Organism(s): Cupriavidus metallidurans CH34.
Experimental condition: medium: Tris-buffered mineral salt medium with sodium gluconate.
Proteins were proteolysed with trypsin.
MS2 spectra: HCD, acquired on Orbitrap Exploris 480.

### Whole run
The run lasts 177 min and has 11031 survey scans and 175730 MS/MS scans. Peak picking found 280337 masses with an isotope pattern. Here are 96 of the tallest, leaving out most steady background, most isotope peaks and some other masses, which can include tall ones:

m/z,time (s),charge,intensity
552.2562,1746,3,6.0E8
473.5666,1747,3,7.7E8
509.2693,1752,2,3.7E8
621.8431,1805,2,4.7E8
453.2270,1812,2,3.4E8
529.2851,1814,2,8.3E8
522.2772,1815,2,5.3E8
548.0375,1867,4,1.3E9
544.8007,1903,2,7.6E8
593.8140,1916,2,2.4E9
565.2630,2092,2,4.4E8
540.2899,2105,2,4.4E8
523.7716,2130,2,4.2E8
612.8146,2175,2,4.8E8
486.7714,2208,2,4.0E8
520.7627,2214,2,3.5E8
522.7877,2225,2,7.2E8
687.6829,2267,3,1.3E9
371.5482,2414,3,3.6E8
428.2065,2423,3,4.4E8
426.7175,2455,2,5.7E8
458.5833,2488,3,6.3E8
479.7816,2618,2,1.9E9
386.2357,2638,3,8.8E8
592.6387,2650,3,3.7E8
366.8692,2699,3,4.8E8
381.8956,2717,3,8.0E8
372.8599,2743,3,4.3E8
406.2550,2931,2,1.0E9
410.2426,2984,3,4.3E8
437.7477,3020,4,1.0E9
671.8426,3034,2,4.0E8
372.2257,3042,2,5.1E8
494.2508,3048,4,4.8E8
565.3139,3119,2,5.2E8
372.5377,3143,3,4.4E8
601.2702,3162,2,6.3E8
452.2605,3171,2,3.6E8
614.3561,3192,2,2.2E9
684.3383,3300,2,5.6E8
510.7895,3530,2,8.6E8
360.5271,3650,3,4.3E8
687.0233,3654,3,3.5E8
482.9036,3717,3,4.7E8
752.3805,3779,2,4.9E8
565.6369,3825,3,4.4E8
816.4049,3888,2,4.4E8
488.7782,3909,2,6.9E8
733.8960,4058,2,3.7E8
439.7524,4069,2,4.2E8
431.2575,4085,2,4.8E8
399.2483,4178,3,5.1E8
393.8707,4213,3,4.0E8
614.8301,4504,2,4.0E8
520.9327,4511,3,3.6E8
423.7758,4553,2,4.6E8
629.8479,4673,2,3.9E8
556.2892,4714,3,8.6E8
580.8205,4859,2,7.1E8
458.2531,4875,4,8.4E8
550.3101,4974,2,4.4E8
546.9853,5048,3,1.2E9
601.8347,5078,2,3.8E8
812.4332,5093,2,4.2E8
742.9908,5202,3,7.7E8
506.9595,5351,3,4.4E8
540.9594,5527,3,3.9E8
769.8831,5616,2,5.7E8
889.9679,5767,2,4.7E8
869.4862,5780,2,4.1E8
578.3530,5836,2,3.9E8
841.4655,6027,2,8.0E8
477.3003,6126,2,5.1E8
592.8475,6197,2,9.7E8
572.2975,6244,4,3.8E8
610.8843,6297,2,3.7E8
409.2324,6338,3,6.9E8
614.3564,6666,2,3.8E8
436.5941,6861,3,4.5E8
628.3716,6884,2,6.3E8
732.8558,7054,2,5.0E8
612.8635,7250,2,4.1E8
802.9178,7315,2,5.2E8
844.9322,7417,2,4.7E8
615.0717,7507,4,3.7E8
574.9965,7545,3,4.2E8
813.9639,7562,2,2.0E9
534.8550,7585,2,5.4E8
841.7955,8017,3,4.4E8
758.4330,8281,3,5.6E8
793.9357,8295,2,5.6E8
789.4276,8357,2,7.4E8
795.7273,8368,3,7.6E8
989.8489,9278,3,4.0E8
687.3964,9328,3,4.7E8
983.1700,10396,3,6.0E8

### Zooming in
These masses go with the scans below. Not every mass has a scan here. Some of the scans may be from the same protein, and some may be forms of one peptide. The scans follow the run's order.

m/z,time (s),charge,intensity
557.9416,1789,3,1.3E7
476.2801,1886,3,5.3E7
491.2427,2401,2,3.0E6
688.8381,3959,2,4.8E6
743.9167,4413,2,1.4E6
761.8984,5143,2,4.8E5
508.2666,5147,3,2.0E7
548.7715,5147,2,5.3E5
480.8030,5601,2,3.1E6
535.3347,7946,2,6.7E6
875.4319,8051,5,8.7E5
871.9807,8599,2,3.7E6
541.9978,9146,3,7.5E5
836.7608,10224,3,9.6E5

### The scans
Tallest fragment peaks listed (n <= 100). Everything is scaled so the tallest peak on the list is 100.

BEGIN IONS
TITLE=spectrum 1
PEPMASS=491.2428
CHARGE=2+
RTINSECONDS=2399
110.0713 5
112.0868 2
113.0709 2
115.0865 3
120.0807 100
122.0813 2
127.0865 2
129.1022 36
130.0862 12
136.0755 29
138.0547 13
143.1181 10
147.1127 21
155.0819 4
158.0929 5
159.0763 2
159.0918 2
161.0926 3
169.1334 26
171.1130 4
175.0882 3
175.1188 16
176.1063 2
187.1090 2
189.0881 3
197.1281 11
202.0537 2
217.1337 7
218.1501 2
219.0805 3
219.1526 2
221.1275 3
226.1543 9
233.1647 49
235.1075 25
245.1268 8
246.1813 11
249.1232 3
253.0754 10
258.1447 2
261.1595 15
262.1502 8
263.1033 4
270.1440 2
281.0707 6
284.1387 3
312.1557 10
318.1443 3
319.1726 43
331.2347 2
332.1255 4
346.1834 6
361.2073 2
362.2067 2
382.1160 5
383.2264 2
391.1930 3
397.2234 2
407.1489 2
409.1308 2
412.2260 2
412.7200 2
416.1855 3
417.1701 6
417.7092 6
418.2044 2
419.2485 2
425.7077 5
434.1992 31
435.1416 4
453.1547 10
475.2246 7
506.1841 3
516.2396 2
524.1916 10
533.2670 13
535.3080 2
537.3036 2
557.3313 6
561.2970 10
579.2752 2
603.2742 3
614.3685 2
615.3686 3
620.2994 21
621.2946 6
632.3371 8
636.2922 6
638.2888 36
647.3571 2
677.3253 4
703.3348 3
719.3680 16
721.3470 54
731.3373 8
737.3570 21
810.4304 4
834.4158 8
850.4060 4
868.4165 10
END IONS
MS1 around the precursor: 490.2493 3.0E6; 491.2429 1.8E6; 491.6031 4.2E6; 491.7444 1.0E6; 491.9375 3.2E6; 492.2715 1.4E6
Fragment assignments:
175.1188 y1 +R
346.1834 y3 +GN
475.2246 y4 +E
638.2888 y5 +Y
737.3570 y6 +V
834.4158 y7 +P
417.7092 y7++
245.1268 b2 +FP
158.0929 y1-NH3
217.1337 a2
112.0868 R-NH3 immonium
120.0807 F immonium
136.0755 Y immonium
Candidate peptides: {"FPVYEGNR": 0.99}

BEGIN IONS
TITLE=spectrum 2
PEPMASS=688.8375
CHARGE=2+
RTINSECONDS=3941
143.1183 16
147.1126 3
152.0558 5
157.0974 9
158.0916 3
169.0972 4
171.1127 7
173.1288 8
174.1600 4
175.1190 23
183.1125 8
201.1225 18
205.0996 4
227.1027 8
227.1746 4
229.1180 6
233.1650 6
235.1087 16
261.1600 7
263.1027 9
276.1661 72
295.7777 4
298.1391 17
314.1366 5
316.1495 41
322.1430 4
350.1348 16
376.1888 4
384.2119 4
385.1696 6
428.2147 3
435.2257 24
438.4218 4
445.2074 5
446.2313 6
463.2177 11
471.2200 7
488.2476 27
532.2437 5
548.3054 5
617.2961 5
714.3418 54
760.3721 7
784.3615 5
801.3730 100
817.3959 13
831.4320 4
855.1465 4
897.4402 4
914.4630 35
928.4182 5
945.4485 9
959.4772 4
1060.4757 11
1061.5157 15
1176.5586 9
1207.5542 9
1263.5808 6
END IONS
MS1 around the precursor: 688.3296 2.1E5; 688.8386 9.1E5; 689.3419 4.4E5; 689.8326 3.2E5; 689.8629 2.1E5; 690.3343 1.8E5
Fragment assignments:
175.1190 y1 +R
276.1661 y2 +T
488.2476 y4 +PD
617.2961 y5 +E
714.3418 y6 +P
801.3730 y7 +S
914.4630 y8 +I
1061.5157 y9 +F
1176.5586 y10 +D
1263.5808 y11 +S
201.1225 b2 +LS
316.1495 b3 +D
463.2177 b4 +F
158.0916 y1-NH3
471.2200 y4-NH3
897.4402 y8-NH3
183.1125 b2-H2O
298.1391 b3-H2O
445.2074 b4-H2O
173.1288 a2
435.2257 a4
227.1027 internal-PE
233.1650 internal-FI-CO
235.1087 internal-DF-CO
261.1600 internal-FI
263.1027 internal-DF
314.1366 internal-SPE
350.1348 internal-SDF
376.1888 internal-DFI
Candidate peptides: {"LSDFISPEPDTR": 0.99}

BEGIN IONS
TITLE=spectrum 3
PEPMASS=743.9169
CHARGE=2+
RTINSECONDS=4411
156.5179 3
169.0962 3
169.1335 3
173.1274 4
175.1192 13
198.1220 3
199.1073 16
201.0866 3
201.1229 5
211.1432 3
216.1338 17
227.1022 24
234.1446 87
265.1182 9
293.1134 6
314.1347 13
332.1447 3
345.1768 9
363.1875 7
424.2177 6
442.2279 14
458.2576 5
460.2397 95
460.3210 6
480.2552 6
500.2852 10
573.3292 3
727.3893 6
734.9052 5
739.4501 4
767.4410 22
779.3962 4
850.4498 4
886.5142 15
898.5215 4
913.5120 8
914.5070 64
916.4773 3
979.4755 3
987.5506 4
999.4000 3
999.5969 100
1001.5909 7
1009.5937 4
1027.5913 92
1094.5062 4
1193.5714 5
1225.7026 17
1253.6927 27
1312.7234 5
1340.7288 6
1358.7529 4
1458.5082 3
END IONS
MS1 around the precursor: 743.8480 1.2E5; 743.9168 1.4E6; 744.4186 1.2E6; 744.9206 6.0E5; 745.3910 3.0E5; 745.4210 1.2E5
Fragment assignments:
234.1446 y2 +SK
363.1875 y3 +E
460.2397 y4 +P
573.3292 y5 +I
987.5506 y9
500.2852 b4
767.4410 b7 +PAV
914.5070 b8 +F
1027.5913 b9 +I
1253.6927 b11 +PE
1340.7288 b12 +S
216.1338 y2-H2O
345.1768 y3-H2O
442.2279 y4-H2O
1009.5937 b9-H2O
739.4501 a7
886.5142 a8
999.5969 a9
1312.7234 a12
734.9052 parent-H2O++
169.0962 internal-PA
199.1073 internal-PE-CO
211.1432 internal-IP
227.1022 internal-PE
314.1347 internal-PES
Candidate peptides: {"ETLRPAVFIPESK": 0.99}

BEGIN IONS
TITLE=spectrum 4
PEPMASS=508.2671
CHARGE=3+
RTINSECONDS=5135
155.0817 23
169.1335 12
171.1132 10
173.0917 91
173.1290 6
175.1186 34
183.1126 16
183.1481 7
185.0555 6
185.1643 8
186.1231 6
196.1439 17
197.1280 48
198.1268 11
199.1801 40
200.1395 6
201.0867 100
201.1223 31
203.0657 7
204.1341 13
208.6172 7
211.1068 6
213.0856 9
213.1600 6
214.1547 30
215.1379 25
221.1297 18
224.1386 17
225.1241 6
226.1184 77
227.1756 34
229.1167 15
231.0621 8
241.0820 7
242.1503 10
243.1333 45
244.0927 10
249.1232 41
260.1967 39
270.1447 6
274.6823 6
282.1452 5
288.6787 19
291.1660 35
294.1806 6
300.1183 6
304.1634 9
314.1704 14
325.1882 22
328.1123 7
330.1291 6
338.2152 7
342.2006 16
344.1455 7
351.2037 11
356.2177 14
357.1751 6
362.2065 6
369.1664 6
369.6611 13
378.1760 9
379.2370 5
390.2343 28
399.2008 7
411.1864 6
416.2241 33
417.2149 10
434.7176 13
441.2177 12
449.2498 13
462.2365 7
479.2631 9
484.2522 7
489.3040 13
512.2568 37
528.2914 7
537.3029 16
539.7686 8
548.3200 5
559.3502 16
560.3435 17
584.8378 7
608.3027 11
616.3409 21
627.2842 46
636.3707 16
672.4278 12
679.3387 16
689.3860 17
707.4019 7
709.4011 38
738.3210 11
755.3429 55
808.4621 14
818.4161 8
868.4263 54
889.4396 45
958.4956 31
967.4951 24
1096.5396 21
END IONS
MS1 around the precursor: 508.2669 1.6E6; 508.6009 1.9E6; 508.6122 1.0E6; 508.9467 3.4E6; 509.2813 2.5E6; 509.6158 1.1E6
Fragment assignments:
175.1186 y1 +R
304.1634 y2 +E
441.2177 y3 +H
512.2568 y4 +A
627.2842 y5 +D
755.3429 y6 +Q
378.1760 y6++
868.4263 y7 +L
434.7176 y7++
967.4951 y8 +V
484.2522 y8++
1096.5396 y9 +E
201.0867 b2 +AE
314.1704 b3 +L
738.3210 y6-NH3
369.1664 y6-H2O++
369.6611 y6-NH3++
539.7686 y9-H2O++
173.0917 a2
342.2006 internal-LEV
356.2177 internal-ELL
357.1751 internal-LQD
Candidate peptides: {"AELLEVLQDAHER": 0.99}
Likely co-fragmented peptide: RLNLPDVVTVPGSR (3+, m/z 508.30): y4 416.2241, y6 616.3409, b6 709.4011, b7 808.4621

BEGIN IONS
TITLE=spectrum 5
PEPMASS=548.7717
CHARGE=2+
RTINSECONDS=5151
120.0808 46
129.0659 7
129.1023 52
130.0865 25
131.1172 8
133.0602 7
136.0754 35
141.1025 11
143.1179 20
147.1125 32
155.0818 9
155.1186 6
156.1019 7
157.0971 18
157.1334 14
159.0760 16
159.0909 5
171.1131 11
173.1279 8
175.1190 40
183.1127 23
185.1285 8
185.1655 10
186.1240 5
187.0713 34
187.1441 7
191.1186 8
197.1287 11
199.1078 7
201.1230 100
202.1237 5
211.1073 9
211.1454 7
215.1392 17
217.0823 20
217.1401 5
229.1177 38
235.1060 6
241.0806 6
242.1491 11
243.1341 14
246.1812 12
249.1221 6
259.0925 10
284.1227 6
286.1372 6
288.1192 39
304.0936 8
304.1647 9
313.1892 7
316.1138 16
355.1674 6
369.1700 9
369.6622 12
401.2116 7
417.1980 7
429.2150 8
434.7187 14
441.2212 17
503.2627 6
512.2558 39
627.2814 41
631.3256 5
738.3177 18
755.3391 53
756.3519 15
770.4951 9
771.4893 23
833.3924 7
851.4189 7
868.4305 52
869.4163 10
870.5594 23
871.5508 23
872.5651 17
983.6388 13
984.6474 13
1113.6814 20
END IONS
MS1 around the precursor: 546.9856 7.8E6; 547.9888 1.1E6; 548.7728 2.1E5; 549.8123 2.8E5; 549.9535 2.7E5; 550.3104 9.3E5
Against scan 4, the neutral mass is about 426.25 Da lighter. The two peak together, so the shorter may have broken off the longer in the ion source. Shared peaks include that scan's y1, y2, y3, y4, y5, y6, y7 and y7++.
Fragment assignments:
175.1190 y1 +R
304.1647 y2 +E
441.2212 y3 +H
512.2558 y4 +A
627.2814 y5 +D
755.3391 y6 +Q
868.4305 y7 +L
434.7187 y7++
229.1177 b2 +EV
738.3177 y6-NH3
369.1700 y6-H2O++
369.6622 y6-NH3++
211.1073 b2-H2O
201.1230 a2
Candidate peptides: {"EVLQDAHER": 0.99}

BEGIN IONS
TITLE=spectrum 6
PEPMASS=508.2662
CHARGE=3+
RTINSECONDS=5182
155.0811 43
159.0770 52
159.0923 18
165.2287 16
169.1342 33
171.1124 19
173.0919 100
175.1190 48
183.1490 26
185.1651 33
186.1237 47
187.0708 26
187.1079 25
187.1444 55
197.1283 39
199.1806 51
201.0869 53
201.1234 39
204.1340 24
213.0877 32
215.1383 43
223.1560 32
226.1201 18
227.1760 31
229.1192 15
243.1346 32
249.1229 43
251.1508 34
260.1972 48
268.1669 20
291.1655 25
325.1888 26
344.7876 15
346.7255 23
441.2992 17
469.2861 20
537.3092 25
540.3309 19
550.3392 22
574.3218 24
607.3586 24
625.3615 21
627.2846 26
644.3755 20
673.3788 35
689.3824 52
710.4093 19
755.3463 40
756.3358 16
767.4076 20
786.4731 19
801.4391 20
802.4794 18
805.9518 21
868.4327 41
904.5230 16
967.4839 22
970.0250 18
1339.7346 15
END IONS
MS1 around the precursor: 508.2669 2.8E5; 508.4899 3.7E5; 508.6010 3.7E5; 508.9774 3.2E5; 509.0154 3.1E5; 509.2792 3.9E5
The same precursor as scan 4. Shared peaks include that scan's b2, y1, y5, y6, y7 and y8.
Fragment assignments:
175.1190 y1 +R
627.2846 y5
755.3463 y6 +Q
868.4327 y7 +L
967.4839 y8 +V
201.0869 b2 +AE
173.0919 a2
Candidate peptides: {"AELLEVLQDAHER": 0.99}

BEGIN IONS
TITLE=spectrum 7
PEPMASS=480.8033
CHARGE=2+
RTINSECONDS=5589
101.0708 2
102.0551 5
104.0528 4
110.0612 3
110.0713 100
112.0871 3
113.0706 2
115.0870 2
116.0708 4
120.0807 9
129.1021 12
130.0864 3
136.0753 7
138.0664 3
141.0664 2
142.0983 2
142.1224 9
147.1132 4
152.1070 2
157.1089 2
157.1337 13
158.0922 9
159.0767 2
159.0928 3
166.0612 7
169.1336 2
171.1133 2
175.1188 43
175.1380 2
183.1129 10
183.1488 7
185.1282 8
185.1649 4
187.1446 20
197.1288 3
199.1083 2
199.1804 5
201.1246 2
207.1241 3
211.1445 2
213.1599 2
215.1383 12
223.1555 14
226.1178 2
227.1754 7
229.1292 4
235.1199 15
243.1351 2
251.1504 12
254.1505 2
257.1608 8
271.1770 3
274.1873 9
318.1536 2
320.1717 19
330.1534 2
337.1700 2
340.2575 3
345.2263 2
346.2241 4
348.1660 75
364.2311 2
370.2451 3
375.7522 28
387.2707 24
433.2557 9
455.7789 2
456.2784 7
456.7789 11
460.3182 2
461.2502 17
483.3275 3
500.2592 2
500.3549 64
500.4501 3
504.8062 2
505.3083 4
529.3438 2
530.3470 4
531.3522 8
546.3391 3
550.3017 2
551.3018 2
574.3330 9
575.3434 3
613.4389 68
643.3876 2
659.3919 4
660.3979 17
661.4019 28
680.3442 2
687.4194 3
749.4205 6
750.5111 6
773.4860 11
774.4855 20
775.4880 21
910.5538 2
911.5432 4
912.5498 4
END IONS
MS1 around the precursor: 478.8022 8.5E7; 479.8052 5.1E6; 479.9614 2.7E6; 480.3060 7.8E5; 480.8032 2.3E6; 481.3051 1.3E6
Fragment assignments:
175.1188 y1 +R
274.1873 y2 +V
387.2707 y3 +L
500.3549 y4 +L
613.4389 y5 +L
375.7522 y6++ +H
348.1660 b3 +[Gln->pyro-Glu]-QVH
461.2502 b4 +L
574.3330 b5 +L
687.4194 b6 +L
157.1089 y1-H2O
158.0922 y1-NH3
257.1608 y2-NH3
370.2451 y3-NH3
483.3275 y4-NH3
330.1534 b3-H2O
183.1129 a2
320.1717 a3
433.2557 a4
546.3391 a5
185.1649 internal-LV-CO
199.1804 internal-LL-CO
213.1599 internal-LV
223.1555 internal-HL-CO
227.1754 internal-LL
251.1504 internal-HL
340.2575 internal-LLL
364.2311 internal-HLL
101.0708 Q immonium
110.0713 H immonium
112.0871 R-NH3 immonium
Candidate peptides: {"[Gln->pyro-Glu]-QVHLLLVR": 0.99}

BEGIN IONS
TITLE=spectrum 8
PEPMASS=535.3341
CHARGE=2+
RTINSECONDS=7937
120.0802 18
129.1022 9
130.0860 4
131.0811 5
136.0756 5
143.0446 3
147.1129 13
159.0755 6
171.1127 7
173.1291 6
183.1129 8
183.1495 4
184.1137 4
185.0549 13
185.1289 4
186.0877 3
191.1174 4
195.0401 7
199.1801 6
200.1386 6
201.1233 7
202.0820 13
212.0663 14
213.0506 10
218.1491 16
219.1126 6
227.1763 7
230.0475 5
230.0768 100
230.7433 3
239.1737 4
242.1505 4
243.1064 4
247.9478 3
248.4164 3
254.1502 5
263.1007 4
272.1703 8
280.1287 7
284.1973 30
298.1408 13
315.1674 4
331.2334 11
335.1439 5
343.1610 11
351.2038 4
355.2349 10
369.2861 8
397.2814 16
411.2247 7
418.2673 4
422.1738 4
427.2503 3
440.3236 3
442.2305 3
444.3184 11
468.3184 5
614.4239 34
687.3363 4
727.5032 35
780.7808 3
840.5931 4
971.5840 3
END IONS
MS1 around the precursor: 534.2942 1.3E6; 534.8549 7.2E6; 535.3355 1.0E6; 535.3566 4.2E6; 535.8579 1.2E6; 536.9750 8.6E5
Fragment assignments:
147.1129 y1 +K
218.1491 y2 +A
331.2334 y3 +L
444.3184 y4 +L
614.4239 y6 +GI
727.5032 y7 +I
840.5931 y8 +I
230.0768 b2 +DN
343.1610 b3 +I
129.1022 y1-H2O
130.0860 y1-NH3
200.1386 y2-H2O
201.1233 y2-NH3
212.0663 b2-H2O
213.0506 b2-NH3
202.0820 a2
315.1674 a3
171.1127 internal-IG
185.1289 internal-LA
199.1801 internal-II-CO
227.1763 internal-II
284.1973 internal-IIG
397.2814 internal-IIGI
Candidate peptides: {"DNIIGILLAK": 0.99}

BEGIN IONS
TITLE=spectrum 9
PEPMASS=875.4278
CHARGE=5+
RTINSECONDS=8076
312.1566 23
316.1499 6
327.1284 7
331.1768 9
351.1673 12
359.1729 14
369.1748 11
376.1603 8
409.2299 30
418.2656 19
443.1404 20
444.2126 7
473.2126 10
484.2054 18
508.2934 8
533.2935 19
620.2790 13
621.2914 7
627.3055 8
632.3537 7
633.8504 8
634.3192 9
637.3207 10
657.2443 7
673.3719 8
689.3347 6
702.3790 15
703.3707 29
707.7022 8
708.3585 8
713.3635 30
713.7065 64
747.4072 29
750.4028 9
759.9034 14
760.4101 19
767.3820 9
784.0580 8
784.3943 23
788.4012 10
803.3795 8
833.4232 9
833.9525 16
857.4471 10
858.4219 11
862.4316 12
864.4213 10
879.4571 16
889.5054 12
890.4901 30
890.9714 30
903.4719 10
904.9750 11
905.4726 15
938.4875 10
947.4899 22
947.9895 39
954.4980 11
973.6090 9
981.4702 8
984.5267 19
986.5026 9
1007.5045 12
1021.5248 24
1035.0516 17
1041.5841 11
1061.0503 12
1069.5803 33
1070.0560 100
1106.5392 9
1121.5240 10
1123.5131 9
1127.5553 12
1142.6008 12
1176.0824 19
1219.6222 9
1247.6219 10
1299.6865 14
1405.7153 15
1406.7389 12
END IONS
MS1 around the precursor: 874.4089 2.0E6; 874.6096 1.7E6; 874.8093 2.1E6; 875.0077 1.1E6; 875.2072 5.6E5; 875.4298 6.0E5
Fragment assignments:
409.2299 y3 +PHR
702.3790 y6 +GHV
633.8504 y11++
747.4072 y14++ +GGL
904.9750 y17++ +DTV
954.4980 y18++ +V
713.3635 y20+++ +DD
784.0580 y22+++ +PD
508.2934 b5
637.3207 b6 +E
750.4028 b7 +I
879.4571 b8 +E
1007.5045 b9 +Q
784.3943 y22+++ 13C
905.4726 y17++ 13C
Candidate peptides: {"VHGLTEIEQFNETFGTAFPDDDVDTVGGLLTNHVGHVPHR picked at isotope +2": 0.85}

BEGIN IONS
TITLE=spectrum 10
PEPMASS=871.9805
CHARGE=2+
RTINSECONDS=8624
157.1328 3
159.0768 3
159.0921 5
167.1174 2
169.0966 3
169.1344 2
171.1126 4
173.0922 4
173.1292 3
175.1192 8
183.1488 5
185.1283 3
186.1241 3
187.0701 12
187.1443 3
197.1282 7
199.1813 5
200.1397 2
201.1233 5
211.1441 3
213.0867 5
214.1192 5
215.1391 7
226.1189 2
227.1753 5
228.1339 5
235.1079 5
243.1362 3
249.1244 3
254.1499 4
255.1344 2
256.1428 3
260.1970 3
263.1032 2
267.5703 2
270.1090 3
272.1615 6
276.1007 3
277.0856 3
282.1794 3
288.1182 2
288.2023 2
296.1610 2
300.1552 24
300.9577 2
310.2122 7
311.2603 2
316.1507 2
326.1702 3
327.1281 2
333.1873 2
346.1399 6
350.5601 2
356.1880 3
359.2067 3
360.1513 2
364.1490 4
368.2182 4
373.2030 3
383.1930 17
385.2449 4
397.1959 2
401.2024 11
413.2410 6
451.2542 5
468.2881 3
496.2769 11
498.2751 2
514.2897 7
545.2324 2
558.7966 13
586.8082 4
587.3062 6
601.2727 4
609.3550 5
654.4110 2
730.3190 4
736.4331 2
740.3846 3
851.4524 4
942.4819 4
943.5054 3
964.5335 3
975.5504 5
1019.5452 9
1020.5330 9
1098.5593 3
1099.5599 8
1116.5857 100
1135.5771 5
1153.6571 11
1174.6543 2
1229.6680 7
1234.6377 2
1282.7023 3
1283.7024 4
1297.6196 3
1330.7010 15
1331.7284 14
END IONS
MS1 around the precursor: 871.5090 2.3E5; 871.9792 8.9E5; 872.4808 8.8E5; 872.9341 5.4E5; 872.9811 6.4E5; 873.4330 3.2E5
Fragment assignments:
175.1192 y1 +R
288.2023 y2 +L
1019.5452 y8
1116.5857 y9 +P
558.7966 y9++
1229.6680 y10 +L
1330.7010 y11 +T
187.0701 b2 +GE
300.1552 b3 +I
413.2410 b4 +I
514.2897 b5 +T
1098.5593 y9-H2O
1099.5599 y9-NH3
496.2769 b5-H2O
609.3550 b6-H2O
159.0768 a2
272.1615 a3
385.2449 a4
183.1488 internal-LP-CO
187.1443 internal-IT-CO
197.1282 internal-IT-H2O
199.1813 internal-II-CO
211.1441 internal-LP
215.1391 internal-IT
227.1753 internal-II
730.3190 internal-PPMQFE
Candidate peptides: {"GEIITLPPMQFEVLR": 0.99}

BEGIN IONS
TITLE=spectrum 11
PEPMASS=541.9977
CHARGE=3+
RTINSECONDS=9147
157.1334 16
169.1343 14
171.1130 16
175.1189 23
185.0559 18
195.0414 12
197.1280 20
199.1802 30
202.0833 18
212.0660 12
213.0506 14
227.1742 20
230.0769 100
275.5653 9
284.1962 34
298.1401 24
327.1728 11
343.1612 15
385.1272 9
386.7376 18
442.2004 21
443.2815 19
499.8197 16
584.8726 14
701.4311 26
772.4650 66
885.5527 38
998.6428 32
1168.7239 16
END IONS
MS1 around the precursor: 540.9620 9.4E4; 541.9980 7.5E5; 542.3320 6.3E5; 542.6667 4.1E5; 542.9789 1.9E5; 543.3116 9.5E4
Compared with scan 8, the neutral mass is about 554.32 Da heavier. The peaks in common include scan 8's b2 and b3. Moved by the same mass: scan 8's y1 to 701.4311 (y5 here), y2 to 772.4650 (y6 here), y3 to 885.5527 (y7 here), y4 to 998.6428 (y8 here).
Fragment assignments:
175.1189 y1 +R
701.4311 y5
772.4650 y6 +A
386.7376 y6++
885.5527 y7 +L
443.2815 y7++
998.6428 y8 +L
499.8197 y8++
584.8726 y10++ +GI
230.0769 b2 +DN
343.1612 b3 +I
212.0660 b2-H2O
213.0506 b2-NH3
202.0833 a2
171.1130 internal-IG
199.1802 internal-II-CO
227.1742 internal-II
284.1962 internal-IIG
Candidate peptides: {"DNIIGILLAK[Carbamidomethyl]DLLR": 0.70}

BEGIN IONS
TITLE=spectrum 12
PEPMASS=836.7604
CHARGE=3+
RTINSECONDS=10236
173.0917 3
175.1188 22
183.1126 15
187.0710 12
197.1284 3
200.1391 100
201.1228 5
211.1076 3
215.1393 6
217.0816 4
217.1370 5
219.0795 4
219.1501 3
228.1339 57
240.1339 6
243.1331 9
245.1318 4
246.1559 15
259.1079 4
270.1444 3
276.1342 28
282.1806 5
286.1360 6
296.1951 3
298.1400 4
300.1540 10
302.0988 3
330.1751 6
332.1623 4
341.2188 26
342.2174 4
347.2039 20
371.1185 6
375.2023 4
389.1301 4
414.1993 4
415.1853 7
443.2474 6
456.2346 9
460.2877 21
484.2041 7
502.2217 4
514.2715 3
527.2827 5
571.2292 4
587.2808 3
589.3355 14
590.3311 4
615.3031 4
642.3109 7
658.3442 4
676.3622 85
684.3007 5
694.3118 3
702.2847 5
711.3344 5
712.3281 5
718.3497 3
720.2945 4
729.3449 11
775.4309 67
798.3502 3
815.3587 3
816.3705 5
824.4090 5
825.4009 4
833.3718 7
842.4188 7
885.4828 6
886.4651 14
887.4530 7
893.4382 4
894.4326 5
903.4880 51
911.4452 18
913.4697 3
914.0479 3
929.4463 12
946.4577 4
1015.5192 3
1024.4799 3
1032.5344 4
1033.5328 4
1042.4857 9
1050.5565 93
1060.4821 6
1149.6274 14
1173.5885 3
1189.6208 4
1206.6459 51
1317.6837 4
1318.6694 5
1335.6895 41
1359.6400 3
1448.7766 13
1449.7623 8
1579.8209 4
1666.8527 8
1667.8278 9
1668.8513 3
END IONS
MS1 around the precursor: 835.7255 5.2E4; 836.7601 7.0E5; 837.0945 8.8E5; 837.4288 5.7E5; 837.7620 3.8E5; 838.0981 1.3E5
Fragment assignments:
175.1188 y1 +R
246.1559 y2 +A
347.2039 y3 +T
460.2877 y4 +L
589.3355 y5 +E
676.3622 y6 +S
775.4309 y7 +V
903.4880 y8 +Q
1050.5565 y9 +F
1149.6274 y10 +V
1206.6459 y11 +G
1335.6895 y12 +E
1448.7766 y13 +I
1579.8209 y14 +M
1666.8527 y15 +S
228.1339 b2 +NL
341.2188 b3 +I
527.2827 b5 +DA
642.3109 b6 +D
729.3449 b7 +S
842.4188 b8 +L
1173.5885 b11 +SMI
1359.6400 b13 +EG
330.1751 y3-NH3
885.4828 y8-H2O
886.4651 y8-NH3
443.2474 y8-H2O++
1033.5328 y9-NH3
1189.6208 y11-NH3
1317.6837 y12-H2O
1318.6694 y12-NH3
211.1076 b2-NH3
711.3344 b7-H2O
824.4090 b8-H2O
825.4009 b8-NH3
911.4452 b9-H2O
1042.4857 b10-H2O
200.1391 a2
173.0917 internal-TA
183.1126 internal-SL-H2O
187.0710 internal-DA
197.1284 internal-LT-H2O
201.1228 internal-SL
215.1393 internal-LT
217.0816 internal-SE
217.1370 internal-MI-CO
219.0795 internal-SM
243.1331 internal-IE
245.1318 internal-MI
276.1342 internal-FQ
300.1540 internal-IDA
302.0988 internal-DAD
332.1623 internal-LSM
375.2023 internal-VFQ
389.1301 internal-DADS
415.1853 internal-IDAD
Candidate peptides: {"NLIDADSLSMIEGVFQVSELTAR": 0.99}

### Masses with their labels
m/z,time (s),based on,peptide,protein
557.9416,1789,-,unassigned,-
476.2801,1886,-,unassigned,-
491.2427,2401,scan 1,FPVYEGNR,corC
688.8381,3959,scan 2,LSDFISPEPDTR,corC
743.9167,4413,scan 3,ETLRPAVFIPESK,corC
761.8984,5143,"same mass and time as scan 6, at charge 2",AELLEVLQDAHER,corC
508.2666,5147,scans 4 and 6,AELLEVLQDAHER,corC
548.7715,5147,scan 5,EVLQDAHER,corC
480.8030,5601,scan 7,[Gln->pyro-Glu]-QVHLLLVR,corC
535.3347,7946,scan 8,DNIIGILLAK,corC
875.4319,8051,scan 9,VHGLTEIEQFNETFGTAFPDDDVDTVGGLLTNHVGHVPHR picked at isotope +2,corC
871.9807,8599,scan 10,GEIITLPPMQFEVLR,corC
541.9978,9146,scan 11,DNIIGILLAK[Carbamidomethyl]DLLR (uncertain),"corC, if the peptide is right"
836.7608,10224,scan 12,NLIDADSLSMIEGVFQVSELTAR,corC

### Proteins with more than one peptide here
- Scans 1, 2, 3, 4, 5, 6, 7, 8, 9, 10 and 12: 10 peptides of Magnesium and cobalt efflux protein CorC (corC, Q1LR90). These scans cover residues 26-73, 106-123, 138-150, 216-270 and 275-282 of its 295 residues. Scan 11 may belong here too.